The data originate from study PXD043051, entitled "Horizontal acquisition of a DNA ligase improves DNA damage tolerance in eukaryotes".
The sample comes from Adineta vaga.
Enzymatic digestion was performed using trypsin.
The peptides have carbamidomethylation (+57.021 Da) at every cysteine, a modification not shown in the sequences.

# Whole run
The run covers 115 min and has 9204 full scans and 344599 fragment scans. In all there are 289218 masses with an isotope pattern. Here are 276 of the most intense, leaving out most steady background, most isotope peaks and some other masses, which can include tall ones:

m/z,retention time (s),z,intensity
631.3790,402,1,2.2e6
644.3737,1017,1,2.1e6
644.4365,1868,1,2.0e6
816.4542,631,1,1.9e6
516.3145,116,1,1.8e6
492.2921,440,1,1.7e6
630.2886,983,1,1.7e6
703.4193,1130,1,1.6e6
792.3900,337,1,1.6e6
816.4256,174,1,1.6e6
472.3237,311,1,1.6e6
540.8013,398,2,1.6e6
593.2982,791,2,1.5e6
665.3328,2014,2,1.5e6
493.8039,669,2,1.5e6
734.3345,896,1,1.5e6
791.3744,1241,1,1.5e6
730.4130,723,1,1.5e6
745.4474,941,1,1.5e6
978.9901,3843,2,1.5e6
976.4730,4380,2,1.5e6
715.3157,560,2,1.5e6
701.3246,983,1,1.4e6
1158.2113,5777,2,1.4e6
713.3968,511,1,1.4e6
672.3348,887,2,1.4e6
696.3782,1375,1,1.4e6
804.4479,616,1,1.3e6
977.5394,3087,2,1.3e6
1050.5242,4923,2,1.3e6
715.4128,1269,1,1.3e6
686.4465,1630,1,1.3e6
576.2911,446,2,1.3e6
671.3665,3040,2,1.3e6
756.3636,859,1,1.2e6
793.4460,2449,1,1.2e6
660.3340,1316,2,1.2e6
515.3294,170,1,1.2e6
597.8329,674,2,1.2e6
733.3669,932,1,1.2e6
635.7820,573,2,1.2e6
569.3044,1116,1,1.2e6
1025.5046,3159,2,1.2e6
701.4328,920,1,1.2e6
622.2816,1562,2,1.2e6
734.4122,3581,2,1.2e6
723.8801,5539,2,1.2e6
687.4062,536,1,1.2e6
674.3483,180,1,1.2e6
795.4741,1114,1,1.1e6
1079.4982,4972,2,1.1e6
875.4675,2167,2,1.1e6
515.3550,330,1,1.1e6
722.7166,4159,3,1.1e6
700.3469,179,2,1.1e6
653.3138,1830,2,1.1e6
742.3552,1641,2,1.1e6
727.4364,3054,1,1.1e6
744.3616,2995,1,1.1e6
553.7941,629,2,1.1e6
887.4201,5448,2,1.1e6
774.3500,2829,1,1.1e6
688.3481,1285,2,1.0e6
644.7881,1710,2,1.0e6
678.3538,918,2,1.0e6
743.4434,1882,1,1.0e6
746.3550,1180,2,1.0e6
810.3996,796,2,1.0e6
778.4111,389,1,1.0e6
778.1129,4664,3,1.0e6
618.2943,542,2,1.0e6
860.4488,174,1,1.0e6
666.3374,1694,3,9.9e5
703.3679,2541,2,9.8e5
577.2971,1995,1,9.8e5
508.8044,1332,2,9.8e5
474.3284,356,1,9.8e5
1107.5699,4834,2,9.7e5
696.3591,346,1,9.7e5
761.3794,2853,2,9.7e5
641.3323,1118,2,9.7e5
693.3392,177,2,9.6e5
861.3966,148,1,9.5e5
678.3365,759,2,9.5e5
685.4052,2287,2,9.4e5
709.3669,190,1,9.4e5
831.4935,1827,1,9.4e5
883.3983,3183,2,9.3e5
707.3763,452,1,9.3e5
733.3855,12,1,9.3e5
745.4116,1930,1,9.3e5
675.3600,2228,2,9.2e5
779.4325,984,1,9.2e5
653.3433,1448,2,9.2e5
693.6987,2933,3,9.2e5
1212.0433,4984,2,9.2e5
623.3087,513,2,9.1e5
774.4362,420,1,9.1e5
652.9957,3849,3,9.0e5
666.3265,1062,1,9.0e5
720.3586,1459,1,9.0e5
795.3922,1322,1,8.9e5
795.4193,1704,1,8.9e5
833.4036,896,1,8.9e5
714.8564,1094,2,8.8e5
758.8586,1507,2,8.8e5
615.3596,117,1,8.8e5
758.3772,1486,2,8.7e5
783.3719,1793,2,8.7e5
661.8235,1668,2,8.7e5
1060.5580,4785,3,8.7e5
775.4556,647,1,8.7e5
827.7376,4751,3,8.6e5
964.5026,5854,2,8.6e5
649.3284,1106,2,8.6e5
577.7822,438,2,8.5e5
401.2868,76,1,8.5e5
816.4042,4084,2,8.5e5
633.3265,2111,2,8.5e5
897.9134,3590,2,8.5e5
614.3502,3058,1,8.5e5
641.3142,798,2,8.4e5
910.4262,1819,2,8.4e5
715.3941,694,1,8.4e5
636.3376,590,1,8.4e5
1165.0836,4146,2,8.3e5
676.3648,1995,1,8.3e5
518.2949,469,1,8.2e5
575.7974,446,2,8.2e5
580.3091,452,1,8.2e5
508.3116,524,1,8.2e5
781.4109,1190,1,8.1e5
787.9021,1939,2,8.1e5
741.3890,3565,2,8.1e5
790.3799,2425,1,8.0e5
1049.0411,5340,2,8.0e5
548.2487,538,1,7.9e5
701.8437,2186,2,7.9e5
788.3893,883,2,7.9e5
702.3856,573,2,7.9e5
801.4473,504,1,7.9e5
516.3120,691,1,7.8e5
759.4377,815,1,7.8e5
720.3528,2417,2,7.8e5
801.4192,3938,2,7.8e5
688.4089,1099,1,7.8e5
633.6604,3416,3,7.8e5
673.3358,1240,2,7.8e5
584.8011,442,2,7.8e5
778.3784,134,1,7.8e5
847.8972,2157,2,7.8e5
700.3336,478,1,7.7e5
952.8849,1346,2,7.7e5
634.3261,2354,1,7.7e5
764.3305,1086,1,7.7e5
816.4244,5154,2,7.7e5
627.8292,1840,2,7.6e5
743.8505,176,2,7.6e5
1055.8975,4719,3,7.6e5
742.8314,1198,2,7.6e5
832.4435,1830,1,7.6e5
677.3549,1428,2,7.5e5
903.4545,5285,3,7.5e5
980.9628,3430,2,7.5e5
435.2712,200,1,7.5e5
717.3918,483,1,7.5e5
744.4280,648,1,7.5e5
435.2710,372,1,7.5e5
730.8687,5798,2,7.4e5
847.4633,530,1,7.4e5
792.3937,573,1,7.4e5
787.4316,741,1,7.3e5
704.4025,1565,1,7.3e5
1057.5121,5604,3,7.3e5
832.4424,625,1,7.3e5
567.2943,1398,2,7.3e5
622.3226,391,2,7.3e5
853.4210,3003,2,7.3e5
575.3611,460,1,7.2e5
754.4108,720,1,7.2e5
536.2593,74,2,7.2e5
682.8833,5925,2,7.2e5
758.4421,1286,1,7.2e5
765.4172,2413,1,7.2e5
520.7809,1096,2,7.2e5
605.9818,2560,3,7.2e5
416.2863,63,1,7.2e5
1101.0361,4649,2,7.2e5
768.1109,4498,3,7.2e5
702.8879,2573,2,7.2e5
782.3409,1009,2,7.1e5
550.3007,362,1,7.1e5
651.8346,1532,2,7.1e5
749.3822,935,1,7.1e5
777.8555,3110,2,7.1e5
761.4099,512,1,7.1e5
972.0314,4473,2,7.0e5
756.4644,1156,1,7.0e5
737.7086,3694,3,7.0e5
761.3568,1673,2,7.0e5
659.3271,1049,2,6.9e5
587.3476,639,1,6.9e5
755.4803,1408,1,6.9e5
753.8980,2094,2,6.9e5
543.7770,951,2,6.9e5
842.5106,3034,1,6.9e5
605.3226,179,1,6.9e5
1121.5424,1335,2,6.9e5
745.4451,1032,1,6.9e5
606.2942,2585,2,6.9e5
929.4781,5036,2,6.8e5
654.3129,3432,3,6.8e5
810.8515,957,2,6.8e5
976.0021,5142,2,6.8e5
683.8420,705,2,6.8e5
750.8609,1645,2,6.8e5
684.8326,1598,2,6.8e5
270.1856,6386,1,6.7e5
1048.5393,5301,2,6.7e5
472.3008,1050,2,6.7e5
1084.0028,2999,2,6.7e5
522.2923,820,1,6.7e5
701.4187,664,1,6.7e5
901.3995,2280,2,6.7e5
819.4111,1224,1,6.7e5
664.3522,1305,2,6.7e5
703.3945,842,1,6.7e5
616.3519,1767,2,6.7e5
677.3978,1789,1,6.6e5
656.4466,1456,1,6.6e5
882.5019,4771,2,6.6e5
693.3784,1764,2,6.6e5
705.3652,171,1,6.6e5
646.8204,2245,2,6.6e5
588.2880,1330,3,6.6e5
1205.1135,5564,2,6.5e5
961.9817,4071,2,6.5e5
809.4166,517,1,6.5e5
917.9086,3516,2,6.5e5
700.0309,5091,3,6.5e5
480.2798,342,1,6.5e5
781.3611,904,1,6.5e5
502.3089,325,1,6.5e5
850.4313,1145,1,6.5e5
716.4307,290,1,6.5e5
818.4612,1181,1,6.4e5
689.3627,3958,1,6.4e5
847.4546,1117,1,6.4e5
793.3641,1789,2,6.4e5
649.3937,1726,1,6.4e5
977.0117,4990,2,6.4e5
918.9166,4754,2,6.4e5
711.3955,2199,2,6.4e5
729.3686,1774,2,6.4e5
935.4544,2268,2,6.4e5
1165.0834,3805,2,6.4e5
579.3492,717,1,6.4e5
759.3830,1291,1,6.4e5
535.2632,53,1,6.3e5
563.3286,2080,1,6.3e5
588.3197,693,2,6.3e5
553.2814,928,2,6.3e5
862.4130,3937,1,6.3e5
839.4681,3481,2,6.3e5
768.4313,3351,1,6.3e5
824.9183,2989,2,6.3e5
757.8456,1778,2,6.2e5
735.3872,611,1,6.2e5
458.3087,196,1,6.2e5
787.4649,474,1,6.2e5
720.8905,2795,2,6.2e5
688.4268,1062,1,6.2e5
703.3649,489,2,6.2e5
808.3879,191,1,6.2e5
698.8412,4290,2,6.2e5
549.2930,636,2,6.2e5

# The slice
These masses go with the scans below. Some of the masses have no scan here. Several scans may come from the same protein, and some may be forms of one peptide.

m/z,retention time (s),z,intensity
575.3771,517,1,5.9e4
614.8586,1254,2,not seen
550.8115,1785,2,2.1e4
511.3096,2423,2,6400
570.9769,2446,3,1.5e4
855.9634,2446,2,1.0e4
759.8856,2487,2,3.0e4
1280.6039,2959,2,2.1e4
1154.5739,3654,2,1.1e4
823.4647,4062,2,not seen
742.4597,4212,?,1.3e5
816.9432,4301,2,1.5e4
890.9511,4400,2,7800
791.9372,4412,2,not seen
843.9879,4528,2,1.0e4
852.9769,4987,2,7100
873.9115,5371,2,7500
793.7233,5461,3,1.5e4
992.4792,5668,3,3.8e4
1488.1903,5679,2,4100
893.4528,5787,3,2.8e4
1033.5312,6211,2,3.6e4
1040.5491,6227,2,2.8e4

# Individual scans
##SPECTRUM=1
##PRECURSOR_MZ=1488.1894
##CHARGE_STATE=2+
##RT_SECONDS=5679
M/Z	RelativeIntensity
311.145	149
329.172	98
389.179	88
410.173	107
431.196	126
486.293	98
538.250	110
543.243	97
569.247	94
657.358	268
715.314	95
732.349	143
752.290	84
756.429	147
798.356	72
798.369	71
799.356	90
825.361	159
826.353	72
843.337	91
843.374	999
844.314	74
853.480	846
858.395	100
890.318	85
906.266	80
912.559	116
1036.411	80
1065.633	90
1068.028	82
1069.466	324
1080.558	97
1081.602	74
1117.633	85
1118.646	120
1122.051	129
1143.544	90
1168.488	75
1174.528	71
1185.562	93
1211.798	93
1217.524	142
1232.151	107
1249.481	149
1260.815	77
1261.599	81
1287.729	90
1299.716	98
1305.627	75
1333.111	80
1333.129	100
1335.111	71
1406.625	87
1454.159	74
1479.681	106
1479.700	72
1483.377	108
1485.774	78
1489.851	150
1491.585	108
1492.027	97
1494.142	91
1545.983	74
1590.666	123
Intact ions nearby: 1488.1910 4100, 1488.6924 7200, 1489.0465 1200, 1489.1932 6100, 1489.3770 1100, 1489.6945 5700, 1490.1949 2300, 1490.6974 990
Fragment assignments: 486.293 = y4+ | 657.358 = y6+ | 756.429 = y7+ | 853.480 = y8+ | 1333.129 = y23++ | 715.314 = b6+ | 843.374 = b7+ | 1069.466 = b9+ | 1491.585 = b12+ | 825.361 = b7-H2O+ | 826.353 = b7-NH3+ | 1479.681 = precursor-NH3++
Candidates, best first:
1) FYGSPYQPEFCDWAFNLPVNGPELK, 0.90
Source protein: Calcineurin-like phosphoesterase domain-containing protein (EDS130_LOCUS17126, A0A814K0H4, Adineta ricciae)

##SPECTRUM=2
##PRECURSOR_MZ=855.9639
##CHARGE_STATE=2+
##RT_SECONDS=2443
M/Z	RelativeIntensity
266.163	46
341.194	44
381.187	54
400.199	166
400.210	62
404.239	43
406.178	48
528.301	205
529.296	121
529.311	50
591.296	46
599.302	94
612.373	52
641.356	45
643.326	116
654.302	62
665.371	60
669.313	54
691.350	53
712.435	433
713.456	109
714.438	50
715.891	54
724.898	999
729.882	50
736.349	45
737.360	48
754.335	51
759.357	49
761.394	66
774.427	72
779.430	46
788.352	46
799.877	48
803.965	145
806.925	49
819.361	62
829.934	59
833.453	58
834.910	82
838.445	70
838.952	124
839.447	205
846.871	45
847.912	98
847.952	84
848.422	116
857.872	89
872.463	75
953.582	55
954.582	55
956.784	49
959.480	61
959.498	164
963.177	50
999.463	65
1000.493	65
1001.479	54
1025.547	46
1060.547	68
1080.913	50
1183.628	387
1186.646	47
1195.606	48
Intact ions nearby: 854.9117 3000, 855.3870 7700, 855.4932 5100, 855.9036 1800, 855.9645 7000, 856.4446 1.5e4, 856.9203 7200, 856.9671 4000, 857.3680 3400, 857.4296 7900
Fragment assignments: 712.435 = y6+ | 953.582 = y8+ | 1183.628 = y10+ | 724.898 = y12++ | 774.427 = y13++ | 400.199 = b3+ | 528.301 = b4+ | 643.326 = b5+ | 1195.606 = b10+ | 715.891 = y12-H2O++ | 266.163 = internal HK | 381.187 = internal HKN(deam) | 954.582 = y8+ iso1
Candidates, best first:
1) YVHKN(deam)DQLPVLLDR, 0.98
Source protein: a variant or close relative of Cytosolic purine 5'-nucleotidase (BJG266_LOCUS25176, A0A814U6R4, Adineta steineri)

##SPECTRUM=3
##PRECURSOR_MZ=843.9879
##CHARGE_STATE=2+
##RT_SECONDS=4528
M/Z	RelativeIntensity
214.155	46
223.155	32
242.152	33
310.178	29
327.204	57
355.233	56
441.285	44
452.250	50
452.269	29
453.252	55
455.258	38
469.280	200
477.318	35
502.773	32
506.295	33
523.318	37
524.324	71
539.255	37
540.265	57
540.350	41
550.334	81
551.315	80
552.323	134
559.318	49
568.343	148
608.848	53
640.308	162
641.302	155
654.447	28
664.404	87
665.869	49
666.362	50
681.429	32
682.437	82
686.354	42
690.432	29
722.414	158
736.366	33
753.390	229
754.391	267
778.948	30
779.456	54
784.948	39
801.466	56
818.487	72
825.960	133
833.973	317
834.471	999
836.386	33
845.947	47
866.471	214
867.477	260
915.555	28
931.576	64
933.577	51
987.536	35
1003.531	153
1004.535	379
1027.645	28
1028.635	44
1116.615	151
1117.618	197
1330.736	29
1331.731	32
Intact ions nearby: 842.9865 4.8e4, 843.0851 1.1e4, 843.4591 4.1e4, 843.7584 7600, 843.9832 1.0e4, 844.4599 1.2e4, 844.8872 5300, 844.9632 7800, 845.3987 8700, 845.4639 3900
Fragment assignments: nothing assigned
Candidates, best first: none found

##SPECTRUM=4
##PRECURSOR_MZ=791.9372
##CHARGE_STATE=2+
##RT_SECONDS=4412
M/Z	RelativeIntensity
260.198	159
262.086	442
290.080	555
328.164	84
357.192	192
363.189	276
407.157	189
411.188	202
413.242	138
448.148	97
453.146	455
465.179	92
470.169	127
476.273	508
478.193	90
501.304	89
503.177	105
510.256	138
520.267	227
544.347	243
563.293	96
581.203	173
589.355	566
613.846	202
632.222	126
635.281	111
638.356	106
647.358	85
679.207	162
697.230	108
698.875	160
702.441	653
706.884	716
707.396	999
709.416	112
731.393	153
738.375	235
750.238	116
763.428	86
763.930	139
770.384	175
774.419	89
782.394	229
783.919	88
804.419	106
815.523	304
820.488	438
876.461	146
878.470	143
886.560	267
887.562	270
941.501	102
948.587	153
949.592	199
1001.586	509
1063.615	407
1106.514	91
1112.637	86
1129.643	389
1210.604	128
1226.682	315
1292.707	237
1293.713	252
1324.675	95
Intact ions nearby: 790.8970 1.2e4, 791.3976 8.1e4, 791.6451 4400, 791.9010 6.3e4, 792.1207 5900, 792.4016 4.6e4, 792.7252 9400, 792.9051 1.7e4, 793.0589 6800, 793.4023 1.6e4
Fragment assignments: 260.198 = y2+ | 544.347 = y5+ | 820.488 = y7+ | 948.587 = y8+ | 1063.615 = y9+ | 1226.682 = y10+ | 613.846 = y10++ | 706.884 = y11++ | 763.428 = y12++ | 357.192 = b3+ | 635.281 = b5+ | 876.461 = b7+ | 520.267 = b8++ | 1210.604 = b10+ | 465.179 = internal WYD | 763.930 = y12++ iso1
Candidates, best first:
1) GLWYDKLYGNILK, 0.50
2) GLWYDKLYGNLLK, 0.50
Mass alone cannot separate the I and L versions.
Source protein: Cytosolic purine 5'-nucleotidase (BJG266_LOCUS25176, A0A814U6R4, Adineta steineri)

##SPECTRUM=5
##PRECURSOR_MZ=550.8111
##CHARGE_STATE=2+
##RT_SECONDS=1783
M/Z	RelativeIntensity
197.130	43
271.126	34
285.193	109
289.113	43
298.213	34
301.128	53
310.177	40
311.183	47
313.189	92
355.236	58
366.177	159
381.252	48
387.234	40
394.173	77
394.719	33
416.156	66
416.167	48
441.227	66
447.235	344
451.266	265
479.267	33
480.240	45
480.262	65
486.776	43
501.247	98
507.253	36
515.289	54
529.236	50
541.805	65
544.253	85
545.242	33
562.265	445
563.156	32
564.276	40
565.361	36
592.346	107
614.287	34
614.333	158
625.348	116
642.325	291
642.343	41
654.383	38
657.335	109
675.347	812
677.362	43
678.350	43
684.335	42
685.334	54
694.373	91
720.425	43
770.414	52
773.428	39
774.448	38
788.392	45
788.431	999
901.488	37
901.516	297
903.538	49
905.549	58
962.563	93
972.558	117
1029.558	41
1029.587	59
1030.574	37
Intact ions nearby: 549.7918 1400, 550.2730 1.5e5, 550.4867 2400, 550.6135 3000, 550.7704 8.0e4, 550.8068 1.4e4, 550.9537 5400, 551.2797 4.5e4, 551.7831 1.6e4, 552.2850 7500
Fragment assignments: 310.177 = y2+ | 447.235 = y3+ | 562.265 = y4+ | 675.347 = y5+ | 788.431 = y6+ | 394.719 = y6++ | 901.516 = y7+ | 451.266 = y7++ | 972.558 = y8+ | 486.776 = y8++ | 1029.587 = y9+ | 515.289 = y9++ | 313.189 = b4+ | 654.383 = b7+ | 544.253 = y4-H2O+ | 545.242 = y4-NH3+ | 657.335 = y5-H2O+ | 770.414 = y6-H2O+ | 773.428 = b8-H2O+ | 285.193 = a4+ | 541.805 = precursor-H2O++ | 298.213 = internal AIL | 301.128 = internal HY | 355.236 = internal GAIL | 366.177 = internal LDH | 416.156 = internal DHY
Candidates, best first:
1) AGAILLDHYK, 0.99
Source protein: DJ-1/PfpI domain-containing protein (XAT740_LOCUS40348, A0A815U8I6, Adineta ricciae)

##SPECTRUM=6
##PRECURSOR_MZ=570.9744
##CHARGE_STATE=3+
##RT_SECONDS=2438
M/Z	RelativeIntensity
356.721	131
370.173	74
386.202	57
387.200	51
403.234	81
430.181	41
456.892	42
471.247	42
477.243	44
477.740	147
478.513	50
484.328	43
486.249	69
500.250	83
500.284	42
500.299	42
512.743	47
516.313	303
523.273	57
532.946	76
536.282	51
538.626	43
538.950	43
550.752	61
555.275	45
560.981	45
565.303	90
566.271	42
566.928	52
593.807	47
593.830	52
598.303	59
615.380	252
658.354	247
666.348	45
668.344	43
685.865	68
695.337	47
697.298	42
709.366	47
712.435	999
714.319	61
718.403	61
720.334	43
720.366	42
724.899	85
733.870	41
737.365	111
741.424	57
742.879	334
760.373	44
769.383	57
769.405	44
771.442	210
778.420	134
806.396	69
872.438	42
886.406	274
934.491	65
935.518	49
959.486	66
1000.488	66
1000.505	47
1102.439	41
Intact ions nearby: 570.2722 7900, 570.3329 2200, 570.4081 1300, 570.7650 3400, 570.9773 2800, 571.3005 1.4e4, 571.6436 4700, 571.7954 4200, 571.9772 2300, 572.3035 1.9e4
Fragment assignments: 403.234 = y3+ | 516.313 = y4+ | 615.380 = y5+ | 712.435 = y6+ | 356.721 = y6++ | 724.899 = y12++ | 886.406 = b7+ | 500.250 = b8++ | 598.303 = b10++ | 386.202 = y3-NH3+ | 565.303 = precursor-NH3+++
Candidates, best first:
1) YVHKN(deam)DQLPVLLDR, 0.55
2) YVHKNDQ(deam)LPVLLDR, 0.25
Same sequence; the site is what is uncertain.
Source protein: a variant or close relative of Cytosolic purine 5'-nucleotidase (BJG266_LOCUS25176, A0A814U6R4, Adineta steineri)

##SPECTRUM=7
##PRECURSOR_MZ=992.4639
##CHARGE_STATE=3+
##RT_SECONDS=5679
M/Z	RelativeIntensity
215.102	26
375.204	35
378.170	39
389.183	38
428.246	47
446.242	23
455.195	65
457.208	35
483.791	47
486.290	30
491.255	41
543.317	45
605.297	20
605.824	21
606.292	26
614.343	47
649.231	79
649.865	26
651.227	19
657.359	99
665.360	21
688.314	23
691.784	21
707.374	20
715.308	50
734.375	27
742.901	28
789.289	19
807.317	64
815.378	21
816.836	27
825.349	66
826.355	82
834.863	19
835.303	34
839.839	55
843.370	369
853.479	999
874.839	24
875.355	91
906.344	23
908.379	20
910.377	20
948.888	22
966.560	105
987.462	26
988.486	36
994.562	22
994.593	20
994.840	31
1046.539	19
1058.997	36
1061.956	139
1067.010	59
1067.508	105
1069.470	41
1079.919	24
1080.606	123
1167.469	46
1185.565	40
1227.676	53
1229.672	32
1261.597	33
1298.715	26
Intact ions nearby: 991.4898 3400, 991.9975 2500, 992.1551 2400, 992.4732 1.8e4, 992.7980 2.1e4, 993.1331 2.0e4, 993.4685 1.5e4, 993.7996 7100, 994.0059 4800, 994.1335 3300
Same neutral mass as scan 1, at another charge and at about the same time. Shared peaks include scan 1's b6+, b7+, b9+, y4+, y6+ and y8+.
Fragment assignments: 486.290 = y4+ | 543.317 = y5+ | 657.359 = y6+ | 853.479 = y8+ | 966.560 = y9+ | 483.791 = y9++ | 1080.606 = y10+ | 1227.676 = y11+ | 614.343 = y11++ | 1298.715 = y12+ | 649.865 = y12++ | 742.901 = y13++ | 1067.010 = y18++ | 455.195 = b4+ | 715.308 = b6+ | 843.370 = b7+ | 1069.470 = b9+ | 605.824 = y11-NH3++ | 825.349 = b7-H2O+ | 826.355 = b7-NH3+ | 815.378 = a7+ | 375.204 = internal FNL | 389.183 = internal PYQ | 446.242 = internal AFNL | 649.231 = internal PEFCD | 1067.508 = y18++ iso1
Candidates, best first:
1) FYGSPYQPEFCDWAFNLPVNGPELK, 0.99
Source protein: Calcineurin-like phosphoesterase domain-containing protein (EDS130_LOCUS17126, A0A814K0H4, Adineta ricciae)

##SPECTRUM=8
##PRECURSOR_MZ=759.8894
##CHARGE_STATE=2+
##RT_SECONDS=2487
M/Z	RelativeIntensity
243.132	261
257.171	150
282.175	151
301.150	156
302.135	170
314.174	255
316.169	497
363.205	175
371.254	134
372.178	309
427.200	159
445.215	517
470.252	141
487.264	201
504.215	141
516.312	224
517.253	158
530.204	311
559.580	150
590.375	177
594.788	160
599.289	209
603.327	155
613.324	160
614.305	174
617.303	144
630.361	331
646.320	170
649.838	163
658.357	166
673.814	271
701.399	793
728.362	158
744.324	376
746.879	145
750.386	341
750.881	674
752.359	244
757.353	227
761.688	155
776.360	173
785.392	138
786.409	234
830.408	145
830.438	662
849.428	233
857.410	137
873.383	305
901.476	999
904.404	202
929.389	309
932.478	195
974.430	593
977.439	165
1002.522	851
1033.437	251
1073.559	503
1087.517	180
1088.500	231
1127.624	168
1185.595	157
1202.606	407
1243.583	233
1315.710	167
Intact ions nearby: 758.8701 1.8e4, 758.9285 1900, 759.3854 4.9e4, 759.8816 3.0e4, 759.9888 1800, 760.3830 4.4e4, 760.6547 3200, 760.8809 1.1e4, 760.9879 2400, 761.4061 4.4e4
Fragment assignments: nothing assigned
Candidates, best first: unknown
Some peaks fit a peptide that may have been co-isolated: IEELEEEVENER [z=2] - 243.132 = b2+ | 372.178 = b3+ | 614.305 = b5+ | 646.320 = y5+ | 904.404 = y7+ | 1033.437 = y8+

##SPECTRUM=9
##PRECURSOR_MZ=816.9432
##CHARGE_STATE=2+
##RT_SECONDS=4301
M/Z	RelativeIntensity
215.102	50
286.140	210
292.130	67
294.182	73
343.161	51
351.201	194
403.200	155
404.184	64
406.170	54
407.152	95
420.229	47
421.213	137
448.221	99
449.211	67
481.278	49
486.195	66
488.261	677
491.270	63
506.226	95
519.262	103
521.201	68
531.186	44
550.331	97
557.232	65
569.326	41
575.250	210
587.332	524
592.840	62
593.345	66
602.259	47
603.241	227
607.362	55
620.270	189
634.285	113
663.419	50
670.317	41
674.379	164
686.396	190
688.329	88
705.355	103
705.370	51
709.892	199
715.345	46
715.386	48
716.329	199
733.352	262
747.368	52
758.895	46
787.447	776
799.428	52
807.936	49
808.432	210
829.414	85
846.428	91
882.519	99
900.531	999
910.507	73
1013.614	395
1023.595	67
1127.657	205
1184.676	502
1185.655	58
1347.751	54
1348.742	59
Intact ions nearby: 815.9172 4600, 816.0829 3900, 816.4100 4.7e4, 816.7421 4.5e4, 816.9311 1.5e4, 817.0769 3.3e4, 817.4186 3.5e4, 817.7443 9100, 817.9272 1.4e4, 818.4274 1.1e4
Fragment assignments: 294.182 = y2+ | 351.201 = y3+ | 488.261 = y4+ | 587.332 = y5+ | 686.396 = y6+ | 787.447 = y7+ | 900.531 = y8+ | 1013.614 = y9+ | 1127.657 = y10+ | 1184.676 = y11+ | 592.840 = y11++ | 1347.751 = y12+ | 674.379 = y12++ | 709.892 = y13++ | 215.102 = b2+ | 286.140 = b3+ | 449.211 = b4+ | 506.226 = b5+ | 620.270 = b6+ | 733.352 = b7+ | 846.428 = b8+ | 882.519 = y8-H2O+ | 758.895 = y14-NH3++ | 602.259 = b6-H2O+ | 603.241 = b6-NH3+ | 715.345 = b7-H2O+ | 716.329 = b7-NH3+ | 829.414 = b8-NH3+ | 705.355 = a7+ | 807.936 = precursor-H2O++ | 808.432 = precursor-NH3++ | 292.130 = internal AYG | 406.170 = internal AYGN | 448.221 = internal YGNI | 593.345 = y11++ iso1
Candidates, best first:
1) VDAYGNILTVVHGFK, 0.99
Source protein: Cytosolic purine 5'-nucleotidase (BJG266_LOCUS25176, A0A814U6R4, Adineta steineri)

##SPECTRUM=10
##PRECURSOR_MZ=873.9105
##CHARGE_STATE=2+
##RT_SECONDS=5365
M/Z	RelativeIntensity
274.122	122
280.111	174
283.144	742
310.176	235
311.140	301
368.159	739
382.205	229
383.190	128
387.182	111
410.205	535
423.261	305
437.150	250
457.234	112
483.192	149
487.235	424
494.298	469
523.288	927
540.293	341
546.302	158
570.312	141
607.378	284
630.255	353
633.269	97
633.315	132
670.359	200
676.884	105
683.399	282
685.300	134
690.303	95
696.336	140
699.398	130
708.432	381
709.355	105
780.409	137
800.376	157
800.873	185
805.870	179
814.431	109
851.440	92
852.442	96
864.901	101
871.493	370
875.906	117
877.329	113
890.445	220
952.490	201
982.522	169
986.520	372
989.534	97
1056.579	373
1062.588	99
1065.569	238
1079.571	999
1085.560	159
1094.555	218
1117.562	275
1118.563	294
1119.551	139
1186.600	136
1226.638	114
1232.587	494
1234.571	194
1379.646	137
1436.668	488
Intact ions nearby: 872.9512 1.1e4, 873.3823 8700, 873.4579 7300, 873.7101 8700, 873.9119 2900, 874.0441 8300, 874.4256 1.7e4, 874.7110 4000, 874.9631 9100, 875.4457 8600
Fragment assignments: 310.176 = y2+ | 423.261 = y3+ | 494.298 = y4+ | 607.378 = y5+ | 708.432 = y6+ | 871.493 = y7+ | 986.520 = y8+ | 1117.562 = y9+ | 1232.587 = y10+ | 1379.646 = y11+ | 1436.668 = y12+ | 800.376 = y13++ | 311.140 = b2+ | 368.159 = b3+ | 630.255 = b5+ | 283.144 = a2+ | 864.901 = precursor-H2O++ | 800.873 = y13++ iso1 | 1118.563 = y9+ iso1
Candidates, best first:
1) FYGFDMDYTLALYK, 0.99
Source protein: Cytosolic purine 5'-nucleotidase (BJG266_LOCUS25176, A0A814U6R4, Adineta steineri)

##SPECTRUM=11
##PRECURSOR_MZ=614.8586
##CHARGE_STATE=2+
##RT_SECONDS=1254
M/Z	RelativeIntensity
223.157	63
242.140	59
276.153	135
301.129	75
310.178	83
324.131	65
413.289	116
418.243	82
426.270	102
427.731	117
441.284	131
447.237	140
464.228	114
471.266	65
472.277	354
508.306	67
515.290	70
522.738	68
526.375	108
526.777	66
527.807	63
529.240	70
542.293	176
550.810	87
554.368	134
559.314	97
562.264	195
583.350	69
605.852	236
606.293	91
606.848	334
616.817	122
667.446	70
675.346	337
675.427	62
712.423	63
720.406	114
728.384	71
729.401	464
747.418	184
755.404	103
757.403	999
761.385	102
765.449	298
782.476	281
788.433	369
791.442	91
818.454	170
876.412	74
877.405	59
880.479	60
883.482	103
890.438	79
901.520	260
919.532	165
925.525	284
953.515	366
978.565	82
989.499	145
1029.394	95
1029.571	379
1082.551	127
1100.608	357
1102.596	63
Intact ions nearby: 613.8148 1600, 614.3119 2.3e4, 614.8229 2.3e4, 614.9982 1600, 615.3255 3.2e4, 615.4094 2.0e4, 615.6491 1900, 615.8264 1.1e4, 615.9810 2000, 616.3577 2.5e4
Relative to scan 5, this peptide measures about 128.10 Da heavier. The peaks in common include scan 5's y2+, y3+, y4+, y5+, y6+, y7+, y9+ and y9++. Moved by the same mass, divided by the ion's charge: that scan's b4+ to 441.284 (b5+ here), b7+ to 782.476 (b8+ here), y8++ to 550.810 (y10++ here).
Fragment assignments: 310.178 = y2+ | 447.237 = y3+ | 562.264 = y4+ | 675.346 = y5+ | 788.433 = y6+ | 901.520 = y7+ | 1029.571 = y9+ | 515.290 = y9++ | 1100.608 = y10+ | 550.810 = y10++ | 441.284 = b5+ | 554.368 = b6+ | 667.446 = b7+ | 782.476 = b8+ | 919.532 = b9+ | 542.293 = y10-NH3++ | 765.449 = b8-NH3+ | 413.289 = a5+ | 526.375 = a6+ | 605.852 = precursor-H2O++ | 529.240 = internal LDHY
Candidates, best first:
1) KAGAILLDHYK, 0.99
Source protein: DJ-1/PfpI domain-containing protein (XAT740_LOCUS40348, A0A815U8I6, Adineta ricciae)

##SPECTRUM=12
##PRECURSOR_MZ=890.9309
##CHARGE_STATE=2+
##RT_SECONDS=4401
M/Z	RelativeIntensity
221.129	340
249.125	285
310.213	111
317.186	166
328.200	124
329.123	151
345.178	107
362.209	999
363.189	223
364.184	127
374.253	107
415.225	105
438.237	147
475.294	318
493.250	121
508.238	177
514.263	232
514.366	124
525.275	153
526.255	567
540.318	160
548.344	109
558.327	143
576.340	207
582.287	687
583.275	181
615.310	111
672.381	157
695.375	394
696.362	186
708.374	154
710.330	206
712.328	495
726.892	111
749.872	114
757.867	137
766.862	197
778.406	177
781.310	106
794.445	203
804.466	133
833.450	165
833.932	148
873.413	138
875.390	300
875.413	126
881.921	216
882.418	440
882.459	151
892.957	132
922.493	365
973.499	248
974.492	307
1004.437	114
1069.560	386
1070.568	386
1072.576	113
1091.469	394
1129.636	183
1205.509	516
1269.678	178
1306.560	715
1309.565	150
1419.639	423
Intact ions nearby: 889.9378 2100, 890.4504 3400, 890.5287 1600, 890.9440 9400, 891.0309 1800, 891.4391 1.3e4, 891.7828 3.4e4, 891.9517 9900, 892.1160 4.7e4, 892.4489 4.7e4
Fragment assignments: 363.189 = y3+ | 526.255 = y4+ | 712.328 = y5+ | 875.390 = y6+ | 1004.437 = y7+ | 1091.469 = y8+ | 1205.509 = y9+ | 1306.560 = y10+ | 1419.639 = y11+ | 710.330 = y11++ | 766.862 = y12++ | 249.125 = b2+ | 362.209 = b3+ | 475.294 = b4+ | 576.340 = b5+ | 345.178 = y3-H2O+ | 508.238 = y4-H2O+ | 757.867 = y12-H2O++ | 558.327 = b5-H2O+ | 672.381 = b6-H2O+ | 221.129 = a2+ | 548.344 = a5+ | 881.921 = precursor-H2O++ | 882.418 = precursor-NH3++
Candidates, best first:
1) TFLLTNSEYWYTDK, 0.99
Source protein: a variant or close relative of Cytosolic purine 5'-nucleotidase (BJG266_LOCUS25176, A0A814U6R4, Adineta steineri)

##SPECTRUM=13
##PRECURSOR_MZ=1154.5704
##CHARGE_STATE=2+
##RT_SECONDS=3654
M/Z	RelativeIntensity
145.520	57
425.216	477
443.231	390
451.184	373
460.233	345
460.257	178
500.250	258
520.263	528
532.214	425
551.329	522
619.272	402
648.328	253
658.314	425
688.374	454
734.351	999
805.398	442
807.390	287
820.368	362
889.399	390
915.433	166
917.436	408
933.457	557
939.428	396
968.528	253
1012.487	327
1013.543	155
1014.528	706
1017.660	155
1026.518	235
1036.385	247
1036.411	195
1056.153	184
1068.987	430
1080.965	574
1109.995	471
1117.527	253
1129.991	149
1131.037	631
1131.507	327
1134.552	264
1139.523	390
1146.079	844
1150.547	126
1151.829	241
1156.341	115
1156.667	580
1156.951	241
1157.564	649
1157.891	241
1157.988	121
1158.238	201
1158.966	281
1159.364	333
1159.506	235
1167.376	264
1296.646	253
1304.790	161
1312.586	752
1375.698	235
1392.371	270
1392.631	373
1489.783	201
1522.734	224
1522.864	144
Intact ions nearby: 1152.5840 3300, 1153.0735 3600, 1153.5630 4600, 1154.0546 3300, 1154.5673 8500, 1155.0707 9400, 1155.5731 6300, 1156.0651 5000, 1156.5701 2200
Fragment assignments: nothing assigned
Candidates, best first: no reliable match

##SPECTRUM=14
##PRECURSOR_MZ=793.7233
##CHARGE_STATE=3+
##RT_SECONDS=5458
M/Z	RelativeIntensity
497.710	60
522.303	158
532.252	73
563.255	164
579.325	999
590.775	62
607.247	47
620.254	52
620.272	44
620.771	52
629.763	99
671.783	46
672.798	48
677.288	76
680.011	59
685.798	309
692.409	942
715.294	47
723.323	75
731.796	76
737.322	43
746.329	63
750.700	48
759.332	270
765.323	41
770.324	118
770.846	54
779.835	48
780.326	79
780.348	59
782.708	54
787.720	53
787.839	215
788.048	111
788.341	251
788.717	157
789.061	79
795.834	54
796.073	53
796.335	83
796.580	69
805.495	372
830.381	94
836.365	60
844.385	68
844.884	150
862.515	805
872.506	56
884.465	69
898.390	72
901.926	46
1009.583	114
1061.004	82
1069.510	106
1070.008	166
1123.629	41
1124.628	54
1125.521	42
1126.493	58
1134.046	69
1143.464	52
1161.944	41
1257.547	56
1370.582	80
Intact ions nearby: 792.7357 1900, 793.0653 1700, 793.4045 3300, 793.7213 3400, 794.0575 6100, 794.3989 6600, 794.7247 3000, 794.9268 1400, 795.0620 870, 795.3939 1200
Fragment assignments: 522.303 = y4+ | 579.325 = y5+ | 692.409 = y6+ | 805.495 = y7+ | 862.515 = y8+ | 1009.583 = y9+ | 1123.629 = y10+ | 1069.510 = y18++ | 563.255 = b9++ | 1370.582 = b11+ | 685.798 = b11++ | 759.332 = b12++ | 787.839 = b13++ | 844.385 = b14++ | 1061.004 = y18-NH3++ | 620.254 = b10-NH3++ | 677.288 = b11-NH3++ | 787.720 = precursor-H2O+++ | 788.048 = precursor-NH3+++ | 788.341 = b13++ iso1 | 1070.008 = y18++ iso1 | 1124.628 = y10+ iso1
Candidates, best first:
1) IQQCTHELDMNFGLLGSLFR, 0.90
Source protein: a variant or close relative of Cytosolic purine 5'-nucleotidase (BJG266_LOCUS25176, A0A814U6R4, Adineta steineri)

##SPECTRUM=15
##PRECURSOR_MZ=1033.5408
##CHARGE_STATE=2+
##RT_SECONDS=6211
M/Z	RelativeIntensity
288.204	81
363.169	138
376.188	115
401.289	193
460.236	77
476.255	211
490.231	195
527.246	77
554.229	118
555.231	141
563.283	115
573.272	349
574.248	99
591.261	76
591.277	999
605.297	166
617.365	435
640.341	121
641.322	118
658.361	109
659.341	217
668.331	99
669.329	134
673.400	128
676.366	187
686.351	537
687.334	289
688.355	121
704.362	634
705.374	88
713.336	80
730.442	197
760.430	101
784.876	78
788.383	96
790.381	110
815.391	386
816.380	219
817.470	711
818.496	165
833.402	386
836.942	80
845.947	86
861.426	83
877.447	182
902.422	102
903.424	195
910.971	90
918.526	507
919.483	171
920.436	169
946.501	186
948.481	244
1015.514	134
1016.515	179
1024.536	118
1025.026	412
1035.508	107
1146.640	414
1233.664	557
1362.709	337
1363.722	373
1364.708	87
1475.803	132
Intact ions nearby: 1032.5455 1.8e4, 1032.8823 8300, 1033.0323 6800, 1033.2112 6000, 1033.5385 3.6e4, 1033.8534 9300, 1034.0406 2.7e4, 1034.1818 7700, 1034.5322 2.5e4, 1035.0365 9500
Fragment assignments: 288.204 = y2+ | 401.289 = y3+ | 617.365 = y5+ | 730.442 = y6+ | 817.470 = y7+ | 918.526 = y8+ | 1146.640 = y10+ | 1233.664 = y11+ | 1362.709 = y12+ | 1475.803 = y13+ | 845.947 = y15++ | 919.483 = y16++ | 376.188 = b3+ | 490.231 = b4+ | 591.277 = b5+ | 704.362 = b6+ | 833.402 = b7+ | 920.436 = b8+ | 1016.515 = y9-NH3+ | 836.942 = y15-H2O++ | 910.971 = y16-NH3++ | 573.272 = b5-H2O+ | 574.248 = b5-NH3+ | 686.351 = b6-H2O+ | 687.334 = b6-NH3+ | 815.391 = b7-H2O+ | 816.380 = b7-NH3+ | 902.422 = b8-H2O+ | 1015.514 = b9-H2O+ | 563.283 = a5+ | 676.366 = a6+ | 1024.536 = precursor-H2O++ | 1025.026 = precursor-NH3++ | 363.169 = internal FNT | 1363.722 = y12+ iso1
Candidates, best first:
1) DIFNTLESLDTSISELLR, 0.50
2) DLFNTLESLDTSISELLR, 0.50
Mass alone cannot separate the I and L versions.
Source protein: a variant or close relative of Cytosolic purine 5'-nucleotidase (BJG266_LOCUS25176, A0A814U6R4, Adineta steineri)

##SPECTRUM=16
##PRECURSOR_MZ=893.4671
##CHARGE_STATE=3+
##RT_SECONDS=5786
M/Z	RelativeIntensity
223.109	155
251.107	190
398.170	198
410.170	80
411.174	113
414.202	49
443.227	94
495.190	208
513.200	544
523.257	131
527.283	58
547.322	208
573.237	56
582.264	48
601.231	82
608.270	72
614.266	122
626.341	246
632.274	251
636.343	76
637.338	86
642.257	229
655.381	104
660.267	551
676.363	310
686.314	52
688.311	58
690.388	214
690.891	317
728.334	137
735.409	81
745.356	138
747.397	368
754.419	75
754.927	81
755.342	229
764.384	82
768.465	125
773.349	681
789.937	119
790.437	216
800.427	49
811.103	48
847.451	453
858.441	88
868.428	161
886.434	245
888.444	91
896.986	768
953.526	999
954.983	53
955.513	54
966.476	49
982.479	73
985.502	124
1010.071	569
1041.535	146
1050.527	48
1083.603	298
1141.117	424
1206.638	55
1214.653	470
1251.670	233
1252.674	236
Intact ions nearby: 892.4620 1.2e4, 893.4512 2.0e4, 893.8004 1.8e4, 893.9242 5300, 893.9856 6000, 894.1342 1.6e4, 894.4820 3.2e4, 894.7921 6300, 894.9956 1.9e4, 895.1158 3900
Fragment assignments: 547.322 = y5+ | 676.363 = y6+ | 747.397 = y7+ | 1041.535 = y9+ | 1251.670 = y11+ | 626.341 = y11++ | 690.388 = y12++ | 754.419 = y13++ | 789.937 = y14++ | 847.451 = y15++ | 896.986 = y16++ | 953.526 = y17++ | 1010.071 = y18++ | 1083.603 = y19++ | 1141.117 = y20++ | 1214.653 = y21++ | 251.107 = b2+ | 398.170 = b3+ | 513.200 = b4+ | 660.267 = b5+ | 773.349 = b6+ | 886.434 = b7+ | 985.502 = b8+ | 495.190 = b4-H2O+ | 642.257 = b5-H2O+ | 755.342 = b6-H2O+ | 868.428 = b7-H2O+ | 223.109 = a2+ | 632.274 = a5+ | 745.356 = a6+ | 858.441 = a7+ | 410.170 = internal FDF | 414.202 = internal VDAQ | 443.227 = internal DAQK | 523.257 = internal FDFI | 573.237 = internal YFDF | 690.891 = y12++ iso1 | 754.927 = y13++ iso1 | 790.437 = y14++ iso1 | 1252.674 = y11+ iso1
Candidates, best first:
1) SYFDFIIVDAQKPLFFAEGTTLR, 0.50
2) SYFDFILVDAQKPLFFAEGTTLR, 0.50
Mass alone cannot separate the I and L versions.
Source protein: a variant or close relative of Cytosolic purine 5'-nucleotidase (BJG266_LOCUS25176, A0A814U6R4, Adineta steineri)

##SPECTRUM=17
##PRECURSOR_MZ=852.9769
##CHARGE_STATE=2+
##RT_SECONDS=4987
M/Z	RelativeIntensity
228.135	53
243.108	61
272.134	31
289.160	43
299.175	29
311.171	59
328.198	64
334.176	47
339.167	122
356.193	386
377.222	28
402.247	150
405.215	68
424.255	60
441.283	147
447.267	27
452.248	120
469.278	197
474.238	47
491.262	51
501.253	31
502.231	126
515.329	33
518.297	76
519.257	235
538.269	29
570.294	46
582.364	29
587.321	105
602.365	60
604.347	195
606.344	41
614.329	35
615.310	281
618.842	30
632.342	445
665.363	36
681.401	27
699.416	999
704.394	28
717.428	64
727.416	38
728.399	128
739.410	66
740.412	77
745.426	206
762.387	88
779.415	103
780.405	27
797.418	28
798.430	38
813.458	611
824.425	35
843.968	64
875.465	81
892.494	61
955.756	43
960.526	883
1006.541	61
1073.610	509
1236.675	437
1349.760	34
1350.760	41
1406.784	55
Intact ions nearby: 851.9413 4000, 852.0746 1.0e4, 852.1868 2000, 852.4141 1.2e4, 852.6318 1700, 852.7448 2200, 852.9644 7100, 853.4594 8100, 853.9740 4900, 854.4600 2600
Fragment assignments: 289.160 = y2+ | 602.365 = y5+ | 699.416 = y6+ | 813.458 = y7+ | 960.526 = y8+ | 1073.610 = y9+ | 1236.675 = y10+ | 618.842 = y10++ | 1349.760 = y11+ | 1406.784 = y12+ | 739.410 = y13++ | 228.135 = b2+ | 299.175 = b3+ | 356.193 = b4+ | 469.278 = b5+ | 632.342 = b6+ | 745.426 = b7+ | 892.494 = b8+ | 1006.541 = b9+ | 272.134 = y2-NH3+ | 681.401 = y6-H2O+ | 339.167 = b4-NH3+ | 452.248 = b5-NH3+ | 614.329 = b6-H2O+ | 615.310 = b6-NH3+ | 727.416 = b7-H2O+ | 728.399 = b7-NH3+ | 875.465 = b8-NH3+ | 328.198 = a4+ | 441.283 = a5+ | 604.347 = a6+ | 717.428 = a7+ | 843.968 = precursor-H2O++ | 243.108 = internal NAG | 334.176 = internal GLY | 405.215 = internal AGLY | 538.269 = internal YIFN | 1350.760 = y11+ iso1
Candidates, best first:
1) INAGLYIFNPTIVNR, 0.95
Source protein: mannose-1-phosphate guanylyltransferase (OKA104_LOCUS18389, A0A814XBT1, Adineta steineri)

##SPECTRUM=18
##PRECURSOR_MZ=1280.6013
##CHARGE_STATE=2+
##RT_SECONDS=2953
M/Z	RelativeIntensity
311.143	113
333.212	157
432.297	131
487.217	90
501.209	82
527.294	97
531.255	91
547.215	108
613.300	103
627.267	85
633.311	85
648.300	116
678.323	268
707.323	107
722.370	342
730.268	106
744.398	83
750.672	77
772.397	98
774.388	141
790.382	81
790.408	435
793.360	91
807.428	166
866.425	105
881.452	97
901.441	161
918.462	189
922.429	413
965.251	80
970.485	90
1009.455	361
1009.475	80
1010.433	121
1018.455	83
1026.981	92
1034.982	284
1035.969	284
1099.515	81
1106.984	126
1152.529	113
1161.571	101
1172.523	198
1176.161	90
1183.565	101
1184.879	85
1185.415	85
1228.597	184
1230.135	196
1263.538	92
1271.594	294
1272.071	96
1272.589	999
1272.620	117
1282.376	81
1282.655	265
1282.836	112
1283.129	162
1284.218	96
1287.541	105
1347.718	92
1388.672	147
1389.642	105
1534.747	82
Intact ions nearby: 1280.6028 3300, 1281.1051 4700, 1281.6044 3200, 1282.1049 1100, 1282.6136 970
Fragment assignments: 333.212 = y3+ | 922.429 = y9+ | 1009.455 = y10+ | 1172.523 = y11+ | 1271.594 = y12+ | 1034.982 = y19++ | 790.408 = b8+ | 918.462 = b9+ | 1388.672 = b13+ | 790.382 = y7-H2O+ | 531.255 = b6-H2O+ | 772.397 = b8-H2O+ | 901.441 = b9-NH3+ | 1272.589 = b12-NH3+
Candidates, best first:
1) LGSYAGQLQQNEVYSGGSCEVVSK, 0.90
Source protein: a variant or close relative of Cytosolic purine 5'-nucleotidase (BJG266_LOCUS25176, A0A814U6R4, Adineta steineri)

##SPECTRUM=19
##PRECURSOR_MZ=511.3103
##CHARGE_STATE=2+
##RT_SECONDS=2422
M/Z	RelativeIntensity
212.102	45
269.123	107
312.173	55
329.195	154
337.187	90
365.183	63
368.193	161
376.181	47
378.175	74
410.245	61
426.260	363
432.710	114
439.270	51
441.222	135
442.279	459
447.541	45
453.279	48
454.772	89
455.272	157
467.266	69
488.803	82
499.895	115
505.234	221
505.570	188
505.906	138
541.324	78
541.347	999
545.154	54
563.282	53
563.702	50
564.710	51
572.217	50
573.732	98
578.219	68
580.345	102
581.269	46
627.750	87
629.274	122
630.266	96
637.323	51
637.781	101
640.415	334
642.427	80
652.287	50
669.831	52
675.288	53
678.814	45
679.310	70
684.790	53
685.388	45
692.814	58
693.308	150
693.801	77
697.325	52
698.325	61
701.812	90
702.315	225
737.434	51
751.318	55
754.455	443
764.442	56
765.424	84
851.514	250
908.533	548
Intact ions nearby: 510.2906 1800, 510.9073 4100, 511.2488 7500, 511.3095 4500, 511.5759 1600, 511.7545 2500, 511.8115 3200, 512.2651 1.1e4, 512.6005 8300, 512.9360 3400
Fragment assignments: 329.195 = y3+ | 442.279 = y4+ | 541.347 = y5+ | 640.415 = y6+ | 754.455 = y7+ | 851.514 = y8+ | 426.260 = y8++ | 908.533 = y9+ | 454.772 = y9++ | 580.345 = b6+ | 737.434 = y7-NH3+ | 365.183 = b4-NH3+ | 212.102 = internal PN | 269.123 = internal GPN | 368.193 = internal GPNV
Candidates, best first:
1) IGPNVVIGPR, 0.99
Source protein: mannose-1-phosphate guanylyltransferase (OKA104_LOCUS18389, A0A814XBT1, Adineta steineri)

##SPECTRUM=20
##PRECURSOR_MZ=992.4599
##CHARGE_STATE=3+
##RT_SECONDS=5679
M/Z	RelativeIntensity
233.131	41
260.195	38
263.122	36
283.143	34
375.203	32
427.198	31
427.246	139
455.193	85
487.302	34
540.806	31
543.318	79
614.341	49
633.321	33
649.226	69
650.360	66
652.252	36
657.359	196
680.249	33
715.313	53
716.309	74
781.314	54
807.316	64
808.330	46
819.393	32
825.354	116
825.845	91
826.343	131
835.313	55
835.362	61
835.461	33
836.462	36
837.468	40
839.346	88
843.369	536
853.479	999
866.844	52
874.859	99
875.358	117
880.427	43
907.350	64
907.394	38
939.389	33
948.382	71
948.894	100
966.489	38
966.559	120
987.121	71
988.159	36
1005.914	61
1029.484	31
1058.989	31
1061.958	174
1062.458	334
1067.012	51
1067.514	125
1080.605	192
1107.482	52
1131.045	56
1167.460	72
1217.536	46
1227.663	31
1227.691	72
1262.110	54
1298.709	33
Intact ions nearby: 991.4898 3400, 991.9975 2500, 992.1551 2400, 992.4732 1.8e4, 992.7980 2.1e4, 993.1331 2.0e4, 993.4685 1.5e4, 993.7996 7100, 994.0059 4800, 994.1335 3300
Same neutral mass as scan 1, at another charge and at about the same time. Recurring here: scan 1's b6+, b7+, y6+ and y8+.
Fragment assignments: 260.195 = y2+ | 543.318 = y5+ | 657.359 = y6+ | 853.479 = y8+ | 427.246 = y8++ | 966.559 = y9+ | 1080.605 = y10+ | 540.806 = y10++ | 1227.663 = y11+ | 614.341 = y11++ | 1298.709 = y12+ | 880.427 = y15++ | 1067.012 = y18++ | 1131.045 = y19++ | 455.193 = b4+ | 715.313 = b6+ | 843.369 = b7+ | 835.461 = y8-H2O+ | 836.462 = y8-NH3+ | 825.354 = b7-H2O+ | 826.343 = b7-NH3+ | 283.143 = a2+ | 427.198 = a4+ | 375.203 = internal FNL | 649.226 = internal PEFCD | 835.313 = internal PEFCDW | 1067.514 = y18++ iso1
Candidates, best first:
1) FYGSPYQPEFCDWAFNLPVNGPELK, 0.99
Source protein: Calcineurin-like phosphoesterase domain-containing protein (EDS130_LOCUS17126, A0A814K0H4, Adineta ricciae)

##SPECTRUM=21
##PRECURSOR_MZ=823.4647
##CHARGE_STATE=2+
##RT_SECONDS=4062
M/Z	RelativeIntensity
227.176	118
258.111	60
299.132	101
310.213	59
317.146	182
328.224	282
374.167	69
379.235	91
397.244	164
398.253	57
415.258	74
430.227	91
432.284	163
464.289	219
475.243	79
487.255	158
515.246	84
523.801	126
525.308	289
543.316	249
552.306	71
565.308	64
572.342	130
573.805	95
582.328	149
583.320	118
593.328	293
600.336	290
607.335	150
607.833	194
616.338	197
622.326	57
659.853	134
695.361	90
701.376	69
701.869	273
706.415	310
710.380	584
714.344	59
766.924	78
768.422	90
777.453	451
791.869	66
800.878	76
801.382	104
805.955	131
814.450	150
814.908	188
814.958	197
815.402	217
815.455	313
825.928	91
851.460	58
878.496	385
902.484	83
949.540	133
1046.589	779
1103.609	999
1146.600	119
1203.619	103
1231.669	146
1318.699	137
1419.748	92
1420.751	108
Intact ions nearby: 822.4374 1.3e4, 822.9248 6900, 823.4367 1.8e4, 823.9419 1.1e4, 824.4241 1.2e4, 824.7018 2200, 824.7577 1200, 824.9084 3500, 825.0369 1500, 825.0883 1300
Fragment assignments: 464.289 = y4+ | 593.328 = y5+ | 706.415 = y6+ | 777.453 = y7+ | 878.496 = y8+ | 949.540 = y9+ | 1046.589 = y10+ | 523.801 = y10++ | 1103.609 = y11+ | 552.306 = y11++ | 1231.669 = y12+ | 616.338 = y12++ | 1318.699 = y13+ | 659.853 = y13++ | 1419.748 = y14+ | 710.380 = y14++ | 766.924 = y15++ | 227.176 = b2+ | 328.224 = b3+ | 415.258 = b4+ | 543.316 = b5+ | 600.336 = b6+ | 768.422 = b8+ | 607.335 = y12-H2O++ | 607.833 = y12-NH3++ | 701.376 = y14-H2O++ | 701.869 = y14-NH3++ | 310.213 = b3-H2O+ | 397.244 = b4-H2O+ | 525.308 = b5-H2O+ | 582.328 = b6-H2O+ | 583.320 = b6-NH3+ | 851.460 = b9-H2O+ | 572.342 = a6+ | 814.450 = precursor-H2O++ | 814.958 = precursor-NH3++ | 317.146 = internal TSQ | 374.167 = internal TSQG | 430.227 = internal ITSQ | 815.455 = precursor-NH3++ iso1 | 1420.751 = y14+ iso1
Candidates, best first:
1) LITSQGPATAIEFGLK, 0.99
Source protein: DJ-1/PfpI domain-containing protein (XAT740_LOCUS40348, A0A815U8I6, Adineta ricciae)

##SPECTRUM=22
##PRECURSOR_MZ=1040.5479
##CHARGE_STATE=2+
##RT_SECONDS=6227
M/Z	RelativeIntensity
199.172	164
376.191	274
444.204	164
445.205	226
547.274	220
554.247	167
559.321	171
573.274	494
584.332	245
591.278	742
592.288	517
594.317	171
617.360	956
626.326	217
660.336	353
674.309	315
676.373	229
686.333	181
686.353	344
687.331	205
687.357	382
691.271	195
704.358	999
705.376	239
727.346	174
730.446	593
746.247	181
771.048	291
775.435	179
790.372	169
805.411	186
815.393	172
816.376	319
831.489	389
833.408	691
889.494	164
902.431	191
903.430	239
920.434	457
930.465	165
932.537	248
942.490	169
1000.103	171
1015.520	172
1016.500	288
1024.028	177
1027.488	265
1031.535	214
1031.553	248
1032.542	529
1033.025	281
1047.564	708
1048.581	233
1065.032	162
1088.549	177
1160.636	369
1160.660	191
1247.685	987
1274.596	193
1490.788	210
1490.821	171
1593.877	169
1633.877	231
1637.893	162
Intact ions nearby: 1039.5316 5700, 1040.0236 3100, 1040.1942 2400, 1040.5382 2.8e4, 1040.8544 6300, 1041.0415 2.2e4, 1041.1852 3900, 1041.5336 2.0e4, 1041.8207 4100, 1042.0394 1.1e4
Fragment assignments: nothing assigned
Candidates, best first: not identified

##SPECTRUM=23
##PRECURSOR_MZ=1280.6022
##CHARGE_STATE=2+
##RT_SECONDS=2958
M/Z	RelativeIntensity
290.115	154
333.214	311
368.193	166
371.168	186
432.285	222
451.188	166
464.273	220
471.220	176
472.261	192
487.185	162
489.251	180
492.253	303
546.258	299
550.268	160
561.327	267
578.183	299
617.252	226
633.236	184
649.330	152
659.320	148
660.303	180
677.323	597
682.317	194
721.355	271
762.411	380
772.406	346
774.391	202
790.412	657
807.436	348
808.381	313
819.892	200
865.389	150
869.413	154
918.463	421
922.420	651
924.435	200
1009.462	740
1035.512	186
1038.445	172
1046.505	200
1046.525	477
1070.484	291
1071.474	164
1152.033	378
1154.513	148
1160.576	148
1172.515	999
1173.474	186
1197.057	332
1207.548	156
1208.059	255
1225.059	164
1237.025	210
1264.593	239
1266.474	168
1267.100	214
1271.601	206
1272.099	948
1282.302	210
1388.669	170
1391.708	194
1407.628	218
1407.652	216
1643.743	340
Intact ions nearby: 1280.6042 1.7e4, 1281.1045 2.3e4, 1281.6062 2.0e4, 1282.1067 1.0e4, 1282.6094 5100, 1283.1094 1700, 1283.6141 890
Same precursor as scan 18 and at about the same time. Shared peaks include that scan's b8+, b9+, b13+, y3+, y9+, y10+, y11+ and y12+.
Fragment assignments: 333.214 = y3+ | 432.285 = y4+ | 561.327 = y5+ | 721.355 = y6+ | 808.381 = y7+ | 922.420 = y9+ | 1009.462 = y10+ | 1172.515 = y11+ | 1271.601 = y12+ | 1070.484 = y20++ | 1152.033 = y21++ | 492.253 = b5+ | 677.323 = b7+ | 790.412 = b8+ | 918.463 = b9+ | 1046.525 = b10+ | 1160.576 = b11+ | 1388.669 = b13+ | 1154.513 = y11-H2O+ | 659.320 = b7-H2O+ | 660.303 = b7-NH3+ | 772.406 = b8-H2O+ | 649.330 = a7+ | 762.411 = a8+ | 1272.099 = precursor-NH3++ | 371.168 = internal QQN | 471.220 = internal QNEV
Candidates, best first:
1) LGSYAGQLQQNEVYSGGSCEVVSK, 0.99
Source protein: a variant or close relative of Cytosolic purine 5'-nucleotidase (BJG266_LOCUS25176, A0A814U6R4, Adineta steineri)

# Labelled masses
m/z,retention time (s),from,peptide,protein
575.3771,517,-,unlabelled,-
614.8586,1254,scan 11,KAGAILLDHYK,DJ-1/PfpI domain-containing protein (A0A815U8I6)
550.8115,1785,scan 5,AGAILLDHYK,DJ-1/PfpI domain-containing protein (A0A815U8I6)
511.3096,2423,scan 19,IGPNVVIGPR,mannose-1-phosphate guanylyltransferase (A0A814XBT1)
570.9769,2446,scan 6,YVHKN(deam)DQLPVLLDR (site uncertain),a variant or close relative of Cytosolic purine 5'-nucleotidase (A0A814U6R4)
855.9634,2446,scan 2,YVHKN(deam)DQLPVLLDR,a variant or close relative of Cytosolic purine 5'-nucleotidase (A0A814U6R4)
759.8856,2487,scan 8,unlabelled,-
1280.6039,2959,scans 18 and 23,LGSYAGQLQQNEVYSGGSCEVVSK,a variant or close relative of Cytosolic purine 5'-nucleotidase (A0A814U6R4)
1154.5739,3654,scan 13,unlabelled,-
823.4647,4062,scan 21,LITSQGPATAIEFGLK,DJ-1/PfpI domain-containing protein (A0A815U8I6)
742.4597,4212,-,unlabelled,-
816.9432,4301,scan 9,VDAYGNILTVVHGFK,Cytosolic purine 5'-nucleotidase (A0A814U6R4)
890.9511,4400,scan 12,TFLLTNSEYWYTDK,a variant or close relative of Cytosolic purine 5'-nucleotidase (A0A814U6R4)
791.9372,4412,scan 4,GLWYDKLYGNILK (I or L uncertain),Cytosolic purine 5'-nucleotidase (A0A814U6R4)
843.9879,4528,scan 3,unlabelled,-
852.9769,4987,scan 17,INAGLYIFNPTIVNR,mannose-1-phosphate guanylyltransferase (A0A814XBT1)
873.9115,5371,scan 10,FYGFDMDYTLALYK,Cytosolic purine 5'-nucleotidase (A0A814U6R4)
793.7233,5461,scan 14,IQQCTHELDMNFGLLGSLFR,a variant or close relative of Cytosolic purine 5'-nucleotidase (A0A814U6R4)
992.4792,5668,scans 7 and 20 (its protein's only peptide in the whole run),FYGSPYQPEFCDWAFNLPVNGPELK,Calcineurin-like phosphoesterase domain-containing protein (A0A814K0H4) (rests on one peptide)
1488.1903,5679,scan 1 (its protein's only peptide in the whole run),FYGSPYQPEFCDWAFNLPVNGPELK,Calcineurin-like phosphoesterase domain-containing protein (A0A814K0H4) (rests on one peptide)
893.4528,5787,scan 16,SYFDFIIVDAQKPLFFAEGTTLR (I or L uncertain),a variant or close relative of Cytosolic purine 5'-nucleotidase (A0A814U6R4)
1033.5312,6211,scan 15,DIFNTLESLDTSISELLR (I or L uncertain),a variant or close relative of Cytosolic purine 5'-nucleotidase (A0A814U6R4)
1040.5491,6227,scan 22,unlabelled,-

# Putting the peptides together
- Scans 2, 4, 6, 9, 10, 12, 14, 15, 16, 18 and 23: 9 peptides of Cytosolic purine 5'-nucleotidase (BJG266_LOCUS25176, A0A814U6R4, Adineta steineri) or of its close relatives.
- Scans 5, 11 and 21: 3 peptides of DJ-1/PfpI domain-containing protein (XAT740_LOCUS40348, A0A815U8I6, Adineta ricciae). These scans cover residues 126-136 and 200-215 of its 235 residues.
- Scans 17 and 19: 2 peptides of mannose-1-phosphate guanylyltransferase (OKA104_LOCUS18389, A0A814XBT1, Adineta steineri). These scans cover residues 171-185 and 268-277 of its 360 residues.